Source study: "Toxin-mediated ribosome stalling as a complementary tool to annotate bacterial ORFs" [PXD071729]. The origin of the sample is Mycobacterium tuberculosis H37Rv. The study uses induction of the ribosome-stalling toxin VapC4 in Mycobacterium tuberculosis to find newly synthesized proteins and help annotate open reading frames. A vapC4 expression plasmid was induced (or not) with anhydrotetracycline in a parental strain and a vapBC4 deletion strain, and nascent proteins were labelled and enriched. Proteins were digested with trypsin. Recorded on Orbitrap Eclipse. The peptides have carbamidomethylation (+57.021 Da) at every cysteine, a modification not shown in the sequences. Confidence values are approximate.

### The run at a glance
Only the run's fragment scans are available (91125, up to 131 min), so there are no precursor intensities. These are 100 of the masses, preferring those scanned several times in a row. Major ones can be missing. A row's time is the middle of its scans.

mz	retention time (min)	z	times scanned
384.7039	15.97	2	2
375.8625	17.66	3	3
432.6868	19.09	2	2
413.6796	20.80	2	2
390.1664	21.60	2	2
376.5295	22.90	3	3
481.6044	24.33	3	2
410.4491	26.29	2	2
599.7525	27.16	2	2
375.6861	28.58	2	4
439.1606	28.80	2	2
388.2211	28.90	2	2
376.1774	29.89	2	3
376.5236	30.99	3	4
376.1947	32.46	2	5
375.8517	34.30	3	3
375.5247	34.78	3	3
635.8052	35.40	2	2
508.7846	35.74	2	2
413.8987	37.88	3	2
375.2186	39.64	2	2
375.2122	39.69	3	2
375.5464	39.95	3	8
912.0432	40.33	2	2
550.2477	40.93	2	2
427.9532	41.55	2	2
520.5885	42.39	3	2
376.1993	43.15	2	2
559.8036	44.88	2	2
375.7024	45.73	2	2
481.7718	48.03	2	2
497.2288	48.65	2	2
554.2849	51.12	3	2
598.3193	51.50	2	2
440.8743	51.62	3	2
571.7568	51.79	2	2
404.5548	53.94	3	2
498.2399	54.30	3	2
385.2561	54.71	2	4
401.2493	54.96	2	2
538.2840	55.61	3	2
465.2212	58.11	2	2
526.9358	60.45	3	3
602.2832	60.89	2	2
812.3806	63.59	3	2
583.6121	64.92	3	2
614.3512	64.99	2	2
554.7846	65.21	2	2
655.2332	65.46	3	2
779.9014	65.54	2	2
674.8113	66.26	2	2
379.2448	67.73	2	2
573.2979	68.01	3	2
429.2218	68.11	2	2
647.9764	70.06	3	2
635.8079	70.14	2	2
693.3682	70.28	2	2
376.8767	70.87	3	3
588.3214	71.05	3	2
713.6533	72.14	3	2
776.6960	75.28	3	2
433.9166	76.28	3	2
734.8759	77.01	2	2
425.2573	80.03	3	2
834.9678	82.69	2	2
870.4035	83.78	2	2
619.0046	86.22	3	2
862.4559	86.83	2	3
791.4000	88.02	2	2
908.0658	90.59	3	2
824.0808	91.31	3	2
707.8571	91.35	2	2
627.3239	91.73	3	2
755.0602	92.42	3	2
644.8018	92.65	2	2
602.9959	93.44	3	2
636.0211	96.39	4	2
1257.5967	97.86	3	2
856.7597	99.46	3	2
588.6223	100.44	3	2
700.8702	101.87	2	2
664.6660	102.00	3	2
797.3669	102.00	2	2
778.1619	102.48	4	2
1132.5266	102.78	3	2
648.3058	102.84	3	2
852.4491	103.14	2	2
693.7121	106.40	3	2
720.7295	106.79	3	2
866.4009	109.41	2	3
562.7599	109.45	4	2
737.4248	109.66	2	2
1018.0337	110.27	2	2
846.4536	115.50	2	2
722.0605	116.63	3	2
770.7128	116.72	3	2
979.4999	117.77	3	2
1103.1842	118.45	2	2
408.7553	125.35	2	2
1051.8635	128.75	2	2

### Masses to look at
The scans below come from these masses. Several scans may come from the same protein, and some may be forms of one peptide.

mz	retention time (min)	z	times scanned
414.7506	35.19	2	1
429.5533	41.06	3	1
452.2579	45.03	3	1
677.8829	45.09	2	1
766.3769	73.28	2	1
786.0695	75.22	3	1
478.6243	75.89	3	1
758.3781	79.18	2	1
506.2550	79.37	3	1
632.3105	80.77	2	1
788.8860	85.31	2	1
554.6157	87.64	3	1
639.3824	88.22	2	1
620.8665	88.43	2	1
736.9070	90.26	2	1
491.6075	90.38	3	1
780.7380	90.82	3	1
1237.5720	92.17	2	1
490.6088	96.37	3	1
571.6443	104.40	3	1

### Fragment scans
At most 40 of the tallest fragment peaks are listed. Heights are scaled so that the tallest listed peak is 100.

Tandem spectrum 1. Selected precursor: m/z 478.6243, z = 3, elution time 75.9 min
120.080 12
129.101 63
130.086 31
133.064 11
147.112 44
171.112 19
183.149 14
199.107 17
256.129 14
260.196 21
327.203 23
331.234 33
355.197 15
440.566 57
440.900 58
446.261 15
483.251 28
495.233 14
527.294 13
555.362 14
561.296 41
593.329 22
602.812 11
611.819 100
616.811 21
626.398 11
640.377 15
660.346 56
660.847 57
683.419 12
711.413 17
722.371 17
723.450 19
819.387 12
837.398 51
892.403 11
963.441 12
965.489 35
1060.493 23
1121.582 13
Matched peaks: 555.362 -> y5, 626.398 -> y6 +A, 723.450 -> y7 +P, 527.294 -> b5, 640.377 -> b6 +L, 711.413 -> b7 +A, 683.419 -> a7
Candidate sequences:
* RDGVVLAPALAPVR, probability 90%
Source protein: Phenolphthiocerol/phthiocerol polyketide synthase subunit A (ppsA, P9WQE7)
Another precursor seems to contribute: LPTGVKDEFDALK (3+, m/z 478.26): 147.112 -> y1, 260.196 -> y2, 331.234 -> y3, 446.261 -> y4, 593.329 -> y5, 722.371 -> y6, 837.398 -> y7, 965.489 -> y8, 1121.582 -> y10

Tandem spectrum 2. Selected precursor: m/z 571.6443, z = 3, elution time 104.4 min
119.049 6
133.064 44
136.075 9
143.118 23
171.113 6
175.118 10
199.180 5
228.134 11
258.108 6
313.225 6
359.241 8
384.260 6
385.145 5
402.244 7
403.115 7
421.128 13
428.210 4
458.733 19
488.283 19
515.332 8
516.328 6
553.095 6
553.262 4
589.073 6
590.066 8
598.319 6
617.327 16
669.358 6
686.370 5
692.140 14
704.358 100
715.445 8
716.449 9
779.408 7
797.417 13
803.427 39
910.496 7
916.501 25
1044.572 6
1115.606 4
Matched peaks: 175.118 -> y1 +R, 359.241 -> y3 +LA, 488.283 -> y4 +E, 617.327 -> y5 +E, 704.358 -> y6 +S, 803.427 -> y7 +V, 916.501 -> y8 +L, 1044.572 -> y9 +Q, 1115.606 -> y10 +A, 171.113 -> b2 +GL, 228.134 -> b3 +G, 598.319 -> b7, 669.358 -> b8 +A, 797.417 -> b9 +Q, 910.496 -> b10 +L, 779.408 -> b9-H2O, 143.118 -> a2, 258.108 -> int AAD
Candidate sequences:
* GLGLAADAQLVSEELAR, probability 99%
Source protein: Phenolphthiocerol/phthiocerol polyketide synthase subunit A (ppsA, P9WQE7)

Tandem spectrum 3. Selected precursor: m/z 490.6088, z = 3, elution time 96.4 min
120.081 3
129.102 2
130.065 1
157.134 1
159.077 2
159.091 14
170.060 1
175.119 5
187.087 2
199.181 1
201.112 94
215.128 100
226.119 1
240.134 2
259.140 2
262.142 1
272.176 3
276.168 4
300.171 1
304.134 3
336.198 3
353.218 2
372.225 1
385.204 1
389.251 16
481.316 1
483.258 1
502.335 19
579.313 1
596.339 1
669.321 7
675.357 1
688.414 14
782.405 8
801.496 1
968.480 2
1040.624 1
Matched peaks: 175.119 -> y1 +R, 276.168 -> y2 +T, 389.251 -> y3 +L, 502.335 -> y4 +I, 688.414 -> y5 +W, 801.496 -> y6 +L, 1040.624 -> y9 +PAA, 669.321 -> b7, 782.405 -> b8 +L, 968.480 -> b9 +W, 259.140 -> y2-NH3, 372.225 -> y3-NH3, 336.198 -> y5-NH3^2, 159.077 -> a2, 240.134 -> int PAA, 353.218 -> int PAAL, 159.091 -> immonium W
Candidate sequences:
* DADKPAALWILTR, probability 99%
Source protein: Phenolphthiocerol/phthiocerol polyketide synthase subunit A (ppsA, P9WQE7)

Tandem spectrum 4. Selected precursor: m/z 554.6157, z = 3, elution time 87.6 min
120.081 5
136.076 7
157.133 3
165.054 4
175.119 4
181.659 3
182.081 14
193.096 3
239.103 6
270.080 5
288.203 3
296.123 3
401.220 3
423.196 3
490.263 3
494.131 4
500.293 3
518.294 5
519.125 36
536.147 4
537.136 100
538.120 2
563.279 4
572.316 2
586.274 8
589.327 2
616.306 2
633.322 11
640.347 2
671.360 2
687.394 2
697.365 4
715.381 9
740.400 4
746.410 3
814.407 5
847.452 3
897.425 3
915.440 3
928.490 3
Matched peaks: 175.119 -> y1 +R, 288.203 -> y2 +L, 518.294 -> y4 +TE, 633.322 -> y5 +D, 746.410 -> y6 +L, 847.452 -> y7 +T, 586.274 -> b4, 915.440 -> b7 +LDT, 897.425 -> b7-H2O
Candidate sequences:
* RDWQLDTLDTELR as its M+1 isotope, probability 99%
Source protein: Phenolphthiocerol/phthiocerol polyketide synthase subunit A (ppsA, P9WQE7)

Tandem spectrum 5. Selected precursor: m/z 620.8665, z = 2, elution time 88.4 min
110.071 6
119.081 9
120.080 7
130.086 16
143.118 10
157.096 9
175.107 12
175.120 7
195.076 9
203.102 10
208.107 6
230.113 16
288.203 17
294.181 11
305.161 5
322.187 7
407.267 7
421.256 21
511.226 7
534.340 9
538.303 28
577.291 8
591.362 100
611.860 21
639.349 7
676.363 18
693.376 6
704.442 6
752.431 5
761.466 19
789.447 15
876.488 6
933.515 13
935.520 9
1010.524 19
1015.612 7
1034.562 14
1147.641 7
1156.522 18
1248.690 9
Matched peaks: 175.120 -> y1 +R, 288.203 -> y2 +L, 577.291 -> y5 +SSD, 676.363 -> y6 +V, 789.447 -> y7 +I, 1015.612 -> y9 +LL, 208.107 -> b2-H2O, 935.520 -> b9-H2O, 611.860 -> prec-H2O^2
Candidate sequences:
* QPLLIVSSDLR, probability 99%
Source protein: Glucosyl-3-phosphoglycerate phosphatase (gpgP, P9WIC7)
Another precursor seems to contribute: TTSNAHTLTGDGIGIVFR (3+, m/z 620.66): 203.102 -> b2, 322.187 -> y2, 421.256 -> y3, 534.340 -> y4, 591.362 -> y5, 704.442 -> y6, 761.466 -> y7, 933.515 -> y9, 1034.562 -> y10, 1147.641 -> y11, 1156.522 -> b12, 1248.690 -> y12

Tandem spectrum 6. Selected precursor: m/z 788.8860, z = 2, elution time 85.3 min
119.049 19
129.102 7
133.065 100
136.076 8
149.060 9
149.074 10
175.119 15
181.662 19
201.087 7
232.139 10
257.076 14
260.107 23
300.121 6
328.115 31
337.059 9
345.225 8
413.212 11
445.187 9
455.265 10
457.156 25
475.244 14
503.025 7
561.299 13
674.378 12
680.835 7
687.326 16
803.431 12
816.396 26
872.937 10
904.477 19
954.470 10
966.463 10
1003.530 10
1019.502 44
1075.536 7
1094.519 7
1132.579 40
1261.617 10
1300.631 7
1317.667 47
Matched peaks: 175.119 -> y1 +R, 232.139 -> y2 +G, 345.225 -> y3 +L, 561.299 -> y5 +SE, 674.378 -> y6 +L, 803.431 -> y7 +E, 904.477 -> y8 +T, 1019.502 -> y9 +D, 1132.579 -> y10 +L, 1317.667 -> y12 +GQ, 260.107 -> b2 +MQ, 445.187 -> b4 +GQ, 1300.631 -> y12-NH3
Candidate sequences:
* MQGQLDTELSELGR, probability 99%
Source protein: Glucosyl-3-phosphoglycerate phosphatase (gpgP, P9WIC7)

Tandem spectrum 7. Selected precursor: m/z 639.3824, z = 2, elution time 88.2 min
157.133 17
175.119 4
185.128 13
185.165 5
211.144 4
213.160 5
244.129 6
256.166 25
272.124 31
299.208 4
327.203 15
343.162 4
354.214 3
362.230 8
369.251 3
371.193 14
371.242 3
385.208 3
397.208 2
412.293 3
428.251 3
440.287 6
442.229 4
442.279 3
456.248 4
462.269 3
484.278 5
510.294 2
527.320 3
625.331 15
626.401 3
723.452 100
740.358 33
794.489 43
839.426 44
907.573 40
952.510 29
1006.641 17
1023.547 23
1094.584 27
Relative to scan 1, the neutral mass is about 156.10 Da lighter. The peaks in common include that scan's y6 and y7. Shifted by that mass: scan 1's b5 to 371.193 (b4 here), b6 to 484.278 (b5 here).
Matched peaks: 175.119 -> y1 +R, 371.242 -> y3 +PV, 442.279 -> y4 +A, 626.401 -> y6 +AL, 723.452 -> y7 +P, 362.230 -> y7^2, 794.489 -> y8 +A, 907.573 -> y9 +L, 1006.641 -> y10 +V, 272.124 -> b3 +DGV, 371.193 -> b4 +V, 484.278 -> b5 +L, 354.214 -> y3-NH3, 244.129 -> a3, 185.165 -> int VL-CO, 213.160 -> int VL, 369.251 -> int GVVL
Candidate sequences:
* DGVVLAPALAPVR, probability 99%
Source protein: Phenolphthiocerol/phthiocerol polyketide synthase subunit A (ppsA, P9WQE7)
Another precursor seems to contribute: ALAALVDYTVSR (2+, m/z 639.86): 185.128 -> b2, 256.166 -> b3, 327.203 -> b4, 440.287 -> b5, 462.269 -> y4, 625.331 -> y5, 740.358 -> y6, 839.426 -> y7, 952.510 -> y8, 1023.547 -> y9, 1094.584 -> y10

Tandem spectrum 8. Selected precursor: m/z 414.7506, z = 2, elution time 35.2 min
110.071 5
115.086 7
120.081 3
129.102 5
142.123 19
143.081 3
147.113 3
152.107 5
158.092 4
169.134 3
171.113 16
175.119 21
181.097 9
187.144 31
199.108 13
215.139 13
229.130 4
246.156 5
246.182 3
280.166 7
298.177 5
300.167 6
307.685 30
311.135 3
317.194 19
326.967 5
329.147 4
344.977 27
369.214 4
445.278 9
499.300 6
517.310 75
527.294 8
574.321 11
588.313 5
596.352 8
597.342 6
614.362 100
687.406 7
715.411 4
Matched peaks: 175.119 -> y1 +R, 246.156 -> y2 +A, 317.194 -> y3 +A, 517.310 -> y5 +TV, 614.362 -> y6 +P, 307.685 -> y6^2, 715.411 -> y7 +T, 215.139 -> b2 +IT, 158.092 -> y1-NH3, 229.130 -> y2-NH3, 300.167 -> y3-NH3, 499.300 -> y5-H2O, 596.352 -> y6-H2O, 597.342 -> y6-NH3, 187.144 -> a2, 115.086 -> int AA-CO, 143.081 -> int AA, 171.113 -> int VA, 181.097 -> int TP-H2O, 199.108 -> int TP, 280.166 -> int PTV-H2O, 298.177 -> int PTV, 369.214 -> int PTVA
Candidate sequences:
* ITPTVAAR, probability 99%
Source protein: Methyltransferase (Rv3528c, I6YGE4)

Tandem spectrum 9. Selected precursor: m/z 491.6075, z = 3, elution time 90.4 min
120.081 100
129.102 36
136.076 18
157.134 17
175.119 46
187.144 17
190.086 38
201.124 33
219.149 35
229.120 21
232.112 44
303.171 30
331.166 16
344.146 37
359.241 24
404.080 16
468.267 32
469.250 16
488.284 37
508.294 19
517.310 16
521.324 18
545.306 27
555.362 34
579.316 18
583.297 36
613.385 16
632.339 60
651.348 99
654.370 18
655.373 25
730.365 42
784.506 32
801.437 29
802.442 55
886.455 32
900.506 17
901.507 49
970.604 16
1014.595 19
Matched peaks: 175.119 -> y1 +R, 488.284 -> y4 +AIE, 545.306 -> y5 +G, 632.339 -> y6 +S, 129.102 -> a2
Candidate sequences:
* GVNVLASTVSGAIER, probability 90%
Source protein: Mycobacterial cidal antitoxin MbcA (mbcA, P9WLP7)
Another precursor seems to contribute: IDDIIVFHQLTR (3+, m/z 490.61): 229.120 -> b2, 344.146 -> b3, 517.310 -> y4, 654.370 -> y5, 801.437 -> y6, 900.506 -> y7

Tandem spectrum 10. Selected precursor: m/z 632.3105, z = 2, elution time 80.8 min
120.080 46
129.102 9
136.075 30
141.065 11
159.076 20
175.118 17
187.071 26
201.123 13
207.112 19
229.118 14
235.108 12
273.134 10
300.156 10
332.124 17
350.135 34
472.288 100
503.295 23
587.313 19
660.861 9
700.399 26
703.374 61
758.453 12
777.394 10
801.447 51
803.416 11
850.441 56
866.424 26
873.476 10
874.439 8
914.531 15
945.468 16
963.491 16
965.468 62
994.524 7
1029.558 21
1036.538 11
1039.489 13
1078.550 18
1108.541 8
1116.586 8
Matched peaks: 175.118 -> y1 +R, 777.394 -> y7, 963.491 -> y9 +SV, 945.468 -> y9-H2O, 273.134 -> a2
Candidate sequences:
* NWSVMAATEVR, probability 90%
Source protein: Phenolphthiocerol/phthiocerol polyketide synthase subunit A (ppsA, P9WQE7)
Another precursor seems to contribute: GELDFAESLQR (2+, m/z 632.81): 187.071 -> b2, 300.156 -> b3, 503.295 -> y4, 703.374 -> y6, 850.441 -> y7, 965.468 -> y8, 1078.550 -> y9

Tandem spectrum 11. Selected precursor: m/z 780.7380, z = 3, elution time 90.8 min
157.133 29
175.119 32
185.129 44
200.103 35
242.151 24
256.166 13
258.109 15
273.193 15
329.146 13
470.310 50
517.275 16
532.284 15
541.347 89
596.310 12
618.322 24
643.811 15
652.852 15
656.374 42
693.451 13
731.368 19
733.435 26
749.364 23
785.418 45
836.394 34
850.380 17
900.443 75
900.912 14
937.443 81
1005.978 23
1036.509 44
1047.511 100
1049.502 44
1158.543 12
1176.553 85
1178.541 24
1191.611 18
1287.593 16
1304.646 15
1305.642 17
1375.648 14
Matched peaks: 175.119 -> y1 +R, 517.275 -> y5, 618.322 -> y6 +T, 749.364 -> y7 +M, 836.394 -> y8 +S, 937.443 -> y9 +T, 1036.509 -> y10 +V, 733.435 -> b8, 532.284 -> b11^2 +TND, 1191.611 -> b12 +Q, 596.310 -> b12^2, 652.852 -> b13^2 +L, 1375.648 -> y13-NH3, 200.103 -> int AAG, 242.151 -> int AGI
Candidate sequences:
* GIIHAAGITNDQLVTSMTGDAVR, probability 90%
Source protein: Phenolphthiocerol/phthiocerol polyketide synthase subunit A (ppsA, P9WQE7)

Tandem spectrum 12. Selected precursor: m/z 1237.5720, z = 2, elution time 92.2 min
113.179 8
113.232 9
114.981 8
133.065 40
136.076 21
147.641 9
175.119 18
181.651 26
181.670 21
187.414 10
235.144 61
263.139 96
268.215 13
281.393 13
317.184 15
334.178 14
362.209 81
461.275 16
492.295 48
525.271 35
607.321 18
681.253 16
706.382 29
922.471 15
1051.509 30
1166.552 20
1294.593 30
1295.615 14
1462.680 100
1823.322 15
Matched peaks: 175.119 -> y1 +R, 492.295 -> y4 +FAV, 607.321 -> y5 +D, 922.471 -> y8 +TDV, 1051.509 -> y9 +E, 1294.593 -> y12 +GAD, 1462.680 -> y14 +PA, 263.139 -> b2 +YV, 362.209 -> b3 +V, 525.271 -> b4 +Y, 235.144 -> a2, 334.178 -> int YVA, 461.275 -> int VVYV, 136.076 -> immonium Y
Candidate sequences:
* YVVYVADSDPAGADETDVDFAVR, probability 99%
Source protein: Phenolphthiocerol/phthiocerol polyketide synthase subunit A (ppsA, P9WQE7)

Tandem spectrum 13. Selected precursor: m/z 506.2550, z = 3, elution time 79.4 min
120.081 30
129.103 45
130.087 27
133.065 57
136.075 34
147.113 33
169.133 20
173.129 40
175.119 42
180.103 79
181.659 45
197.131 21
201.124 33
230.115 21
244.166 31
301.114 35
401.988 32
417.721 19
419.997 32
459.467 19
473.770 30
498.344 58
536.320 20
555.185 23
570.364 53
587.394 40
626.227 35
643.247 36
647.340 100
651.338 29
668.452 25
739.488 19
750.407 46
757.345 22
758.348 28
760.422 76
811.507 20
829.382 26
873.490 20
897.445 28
Matched peaks: 147.113 -> y1 +K, 647.340 -> y6, 760.422 -> y7 +I, 873.490 -> y8 +L, 643.247 -> b7, 129.103 -> y1-H2O, 130.087 -> y1-NH3, 201.124 -> y4-NH3^2, 555.185 -> b6-NH3, 626.227 -> b7-NH3, 301.114 -> int DNA
Candidate sequences:
* MGNPDGALIDNALSK as its M+1 isotope, probability 90%
Source protein: Conserved protein (Rv1906c, O07726)

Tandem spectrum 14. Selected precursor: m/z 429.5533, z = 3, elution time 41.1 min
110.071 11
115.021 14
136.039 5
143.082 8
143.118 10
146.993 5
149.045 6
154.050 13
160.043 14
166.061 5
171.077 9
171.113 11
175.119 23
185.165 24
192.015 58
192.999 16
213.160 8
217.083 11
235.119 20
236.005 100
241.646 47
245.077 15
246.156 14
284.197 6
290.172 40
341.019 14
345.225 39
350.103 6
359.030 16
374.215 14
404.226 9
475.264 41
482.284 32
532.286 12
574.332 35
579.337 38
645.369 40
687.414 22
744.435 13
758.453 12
Matched peaks: 175.119 -> y1 +R, 246.156 -> y2 +A, 404.226 -> y4 +TG, 475.264 -> y5 +A, 532.286 -> y6 +G
Candidate sequences:
* SDPTTRPGATGAR, probability 75%
Source protein: Phosphate starvation-inducible protein PsiH (phoH2, A0A2I7W5K2), if the peptide is right
Another precursor seems to contribute: VAIVTGAAR (2+, m/z 429.26): 171.113 -> b2, 284.197 -> b3, 374.215 -> y4, 574.332 -> y6, 687.414 -> y7, 758.453 -> y8

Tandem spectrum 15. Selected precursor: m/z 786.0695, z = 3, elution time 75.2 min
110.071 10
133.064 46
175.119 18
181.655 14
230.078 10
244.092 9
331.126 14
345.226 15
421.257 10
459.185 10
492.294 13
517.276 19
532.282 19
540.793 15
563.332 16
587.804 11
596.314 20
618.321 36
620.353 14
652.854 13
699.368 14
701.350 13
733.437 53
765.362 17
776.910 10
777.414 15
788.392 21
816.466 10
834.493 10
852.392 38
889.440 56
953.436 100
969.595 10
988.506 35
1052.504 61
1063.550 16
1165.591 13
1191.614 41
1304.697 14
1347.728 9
Compared with scan 11, the neutral mass is about 15.99 Da heavier. Recurring here: scan 11's b8, b11^2, b12, b12^2, b13^2, y1, y5 and y6. Shifted by that mass: scan 11's y7 to 765.362, y8 to 852.392, y9 to 953.436, y10 to 1052.504.
Matched peaks: 175.119 -> y1 +R, 345.226 -> y3 +AV, 517.276 -> y5 +GD, 618.321 -> y6 +T, 765.362 -> y7 +M[Oxidation], 852.392 -> y8 +S, 953.436 -> y9 +T, 1052.504 -> y10 +V, 1165.591 -> y11 +L, 421.257 -> b4, 492.294 -> b5 +A, 563.332 -> b6 +A, 620.353 -> b7 +G, 733.437 -> b8 +I, 834.493 -> b9 +T, 1063.550 -> b11 +ND, 532.282 -> b11^2, 1191.614 -> b12 +Q, 596.314 -> b12^2, 1304.697 -> b13 +L, 652.854 -> b13^2, 788.392 -> y8-CH4SO, 889.440 -> y9-CH4SO, 988.506 -> y10-CH4SO, 816.466 -> b9-H2O, 230.078 -> int ND, 244.092 -> int DQ, 331.126 -> int TND, 459.185 -> int TNDQ, 110.071 -> immonium H
Candidate sequences:
* GIIHAAGITNDQLVTSM[Oxidation]TGDAVR, probability 99%
Source protein: Phenolphthiocerol/phthiocerol polyketide synthase subunit A (ppsA, P9WQE7)

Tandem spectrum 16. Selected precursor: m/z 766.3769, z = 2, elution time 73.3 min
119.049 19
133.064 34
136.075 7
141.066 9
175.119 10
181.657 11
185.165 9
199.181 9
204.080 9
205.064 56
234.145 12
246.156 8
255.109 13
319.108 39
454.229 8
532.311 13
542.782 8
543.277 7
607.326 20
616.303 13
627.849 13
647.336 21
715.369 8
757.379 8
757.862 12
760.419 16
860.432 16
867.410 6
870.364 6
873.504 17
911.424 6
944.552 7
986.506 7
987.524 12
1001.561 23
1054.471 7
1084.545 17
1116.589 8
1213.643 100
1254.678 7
Matched peaks: 234.145 -> y2 +SK, 532.311 -> y5 +NAL, 647.336 -> y6 +D, 760.419 -> y7 +I, 873.504 -> y8 +L, 1001.561 -> y10 +GA, 1116.589 -> y11 +D, 1213.643 -> y12 +P, 607.326 -> y12^2, 205.064 -> b2 +M[Oxidation]G, 319.108 -> b3 +N, 141.066 -> b2-CH4SO, 255.109 -> b3-CH4SO, 867.410 -> b9-H2O, 757.862 -> prec-NH3^2, 454.229 -> int PDGAL
Candidate sequences:
* M[Oxidation]GNPDGALIDNALSK, probability 99%
Source protein: Conserved protein (Rv1906c, O07726)

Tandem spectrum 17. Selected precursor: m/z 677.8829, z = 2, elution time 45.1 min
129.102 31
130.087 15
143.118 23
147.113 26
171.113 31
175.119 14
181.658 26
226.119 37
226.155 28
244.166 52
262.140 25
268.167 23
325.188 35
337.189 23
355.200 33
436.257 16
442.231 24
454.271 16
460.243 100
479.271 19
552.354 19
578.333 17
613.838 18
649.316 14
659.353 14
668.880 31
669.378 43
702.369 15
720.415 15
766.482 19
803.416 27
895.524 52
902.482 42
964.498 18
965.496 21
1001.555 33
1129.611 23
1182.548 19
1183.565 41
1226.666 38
Matched peaks: 147.113 -> y1 +K, 262.140 -> y2 +D, 460.243 -> y4 +PT, 702.369 -> y6 +IE, 803.416 -> y7 +T, 902.482 -> y8 +V, 1001.555 -> y9 +V, 1129.611 -> y10 +Q, 1226.666 -> y11 +P, 613.838 -> y11^2, 226.155 -> b2 +KP, 552.354 -> b5 +QVV, 766.482 -> b7 +TI, 895.524 -> b8 +E, 129.102 -> y1-H2O, 130.087 -> y1-NH3, 442.231 -> y4-H2O, 337.189 -> b3-NH3, 436.257 -> b4-NH3, 668.880 -> prec-H2O^2, 669.378 -> prec-NH3^2, 226.119 -> int PQ, 325.188 -> int PQV
Candidate sequences:
* KPQVVTIEPTDK, probability 99%
Source protein: Conserved protein (Rv1906c, O07726)

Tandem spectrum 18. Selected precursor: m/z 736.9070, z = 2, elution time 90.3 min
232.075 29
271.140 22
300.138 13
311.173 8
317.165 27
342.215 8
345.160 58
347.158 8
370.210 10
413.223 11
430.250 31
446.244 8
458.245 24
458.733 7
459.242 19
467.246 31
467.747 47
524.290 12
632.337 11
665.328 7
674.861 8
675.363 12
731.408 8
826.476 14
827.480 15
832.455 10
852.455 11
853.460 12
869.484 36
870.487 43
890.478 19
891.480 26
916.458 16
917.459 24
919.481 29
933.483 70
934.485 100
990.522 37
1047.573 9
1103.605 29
Matched peaks: 632.337 -> y6, 731.408 -> y7 +V, 832.455 -> y8 +T, 919.481 -> y9 +S, 990.522 -> y10 +A, 1103.605 -> y11 +L, 271.140 -> b3 +GVN, 370.210 -> b4 +V, 342.215 -> a4
Candidate sequences:
* GVNVLASTVSGAIER, probability 99%
Source protein: Mycobacterial cidal antitoxin MbcA (mbcA, P9WLP7)

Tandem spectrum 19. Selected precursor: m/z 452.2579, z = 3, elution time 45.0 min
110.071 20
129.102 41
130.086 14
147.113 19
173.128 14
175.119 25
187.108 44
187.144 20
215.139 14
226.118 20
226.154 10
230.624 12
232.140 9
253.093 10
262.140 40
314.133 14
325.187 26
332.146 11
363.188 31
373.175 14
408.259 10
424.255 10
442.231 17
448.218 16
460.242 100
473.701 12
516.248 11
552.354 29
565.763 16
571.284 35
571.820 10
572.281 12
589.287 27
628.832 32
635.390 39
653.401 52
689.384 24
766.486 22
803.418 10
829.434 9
The same neutral mass as scan 17, at another charge and at about the same time. Shared peaks include that scan's b2, b5, b7, y1, y2, y4 and y7.
Matched peaks: 147.113 -> y1 +K, 262.140 -> y2 +D, 363.188 -> y3 +T, 460.242 -> y4 +P, 230.624 -> y4^2, 589.287 -> y5 +E, 803.418 -> y7 +TI, 226.154 -> b2 +KP, 552.354 -> b5 +QVV, 653.401 -> b6 +T, 766.486 -> b7 +I, 129.102 -> y1-H2O, 130.086 -> y1-NH3, 442.231 -> y4-H2O, 635.390 -> b6-H2O, 187.144 -> int TI-CO, 215.139 -> int TI, 226.118 -> int PQ, 314.133 -> int PTD, 325.187 -> int PQV, 424.255 -> int PQVV
Candidate sequences:
* KPQVVTIEPTDK, probability 99%
Source protein: Conserved protein (Rv1906c, O07726)

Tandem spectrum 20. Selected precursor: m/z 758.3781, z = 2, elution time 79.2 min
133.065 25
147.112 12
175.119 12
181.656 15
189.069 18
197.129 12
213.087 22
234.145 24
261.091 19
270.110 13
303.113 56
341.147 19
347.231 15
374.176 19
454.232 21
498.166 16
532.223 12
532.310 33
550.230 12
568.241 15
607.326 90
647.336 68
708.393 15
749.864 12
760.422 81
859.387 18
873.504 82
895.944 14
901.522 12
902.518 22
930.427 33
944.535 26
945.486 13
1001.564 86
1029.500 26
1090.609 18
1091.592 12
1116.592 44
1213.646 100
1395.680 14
Against scan 16, the neutral mass is about 16.00 Da lighter. Shared peaks include that scan's y5, y6, y7, y8, y10, y11, y12 and y12^2. Moved by the same mass: that scan's b2 to 189.069, b3 to 303.113.
Matched peaks: 147.112 -> y1 +K, 234.145 -> y2 +S, 347.231 -> y3 +L, 532.310 -> y5 +NA, 647.336 -> y6 +D, 760.422 -> y7 +I, 873.504 -> y8 +L, 944.535 -> y9 +A, 1001.564 -> y10 +G, 1116.592 -> y11 +D, 1213.646 -> y12 +P, 607.326 -> y12^2, 189.069 -> b2 +MG, 303.113 -> b3 +N, 498.166 -> b5-NH3, 749.864 -> prec-NH3^2, 213.087 -> int PD, 270.110 -> int PDG, 341.147 -> int PDGA, 454.232 -> int PDGAL
Candidate sequences:
* MGNPDGALIDNALSK, probability 99%
Source protein: Conserved protein (Rv1906c, O07726)

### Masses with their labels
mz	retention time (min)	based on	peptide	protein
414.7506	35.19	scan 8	ITPTVAAR	Methyltransferase (I6YGE4)
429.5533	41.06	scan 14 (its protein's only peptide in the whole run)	SDPTTRPGATGAR (uncertain)	phoH2, if the peptide is right (rests on one peptide)
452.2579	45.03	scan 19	KPQVVTIEPTDK	Conserved protein (O07726)
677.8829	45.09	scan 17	KPQVVTIEPTDK	Conserved protein (O07726)
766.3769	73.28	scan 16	M[Oxidation]GNPDGALIDNALSK	Conserved protein (O07726)
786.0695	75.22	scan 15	GIIHAAGITNDQLVTSM[Oxidation]TGDAVR	ppsA
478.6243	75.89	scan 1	RDGVVLAPALAPVR	ppsA
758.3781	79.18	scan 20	MGNPDGALIDNALSK	Conserved protein (O07726)
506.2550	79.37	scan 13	MGNPDGALIDNALSK as its M+1 isotope	Conserved protein (O07726)
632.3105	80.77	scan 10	NWSVMAATEVR	ppsA
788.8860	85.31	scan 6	MQGQLDTELSELGR	gpgP
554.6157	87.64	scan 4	RDWQLDTLDTELR as its M+1 isotope	ppsA
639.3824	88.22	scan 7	DGVVLAPALAPVR	ppsA
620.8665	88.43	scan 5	QPLLIVSSDLR	gpgP
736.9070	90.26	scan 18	GVNVLASTVSGAIER	mbcA
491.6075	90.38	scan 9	GVNVLASTVSGAIER	mbcA
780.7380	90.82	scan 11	GIIHAAGITNDQLVTSMTGDAVR	ppsA
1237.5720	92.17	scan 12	YVVYVADSDPAGADETDVDFAVR	ppsA
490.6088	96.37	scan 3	DADKPAALWILTR	ppsA
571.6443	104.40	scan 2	GLGLAADAQLVSEELAR	ppsA

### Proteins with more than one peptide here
- Scans 1, 2, 3, 4, 7, 10, 11, 12 and 15: 8 peptides of Phenolphthiocerol/phthiocerol polyketide synthase subunit A (ppsA, P9WQE7). These scans cover residues 1349-1371, 1387-1399, 1464-1477, 1530-1542, 1588-1610, 1684-1700 and 1751-1761 of its 1876 residues.
- Scans 5 and 6: 2 peptides of Glucosyl-3-phosphoglycerate phosphatase (gpgP, P9WIC7). These scans cover residues 22-35 and 49-59 of its 223 residues.
- Scans 13, 16, 17, 19 and 20: 2 peptides of Conserved protein (Rv1906c, O07726). These scans cover residues 77-103 of its 156 residues.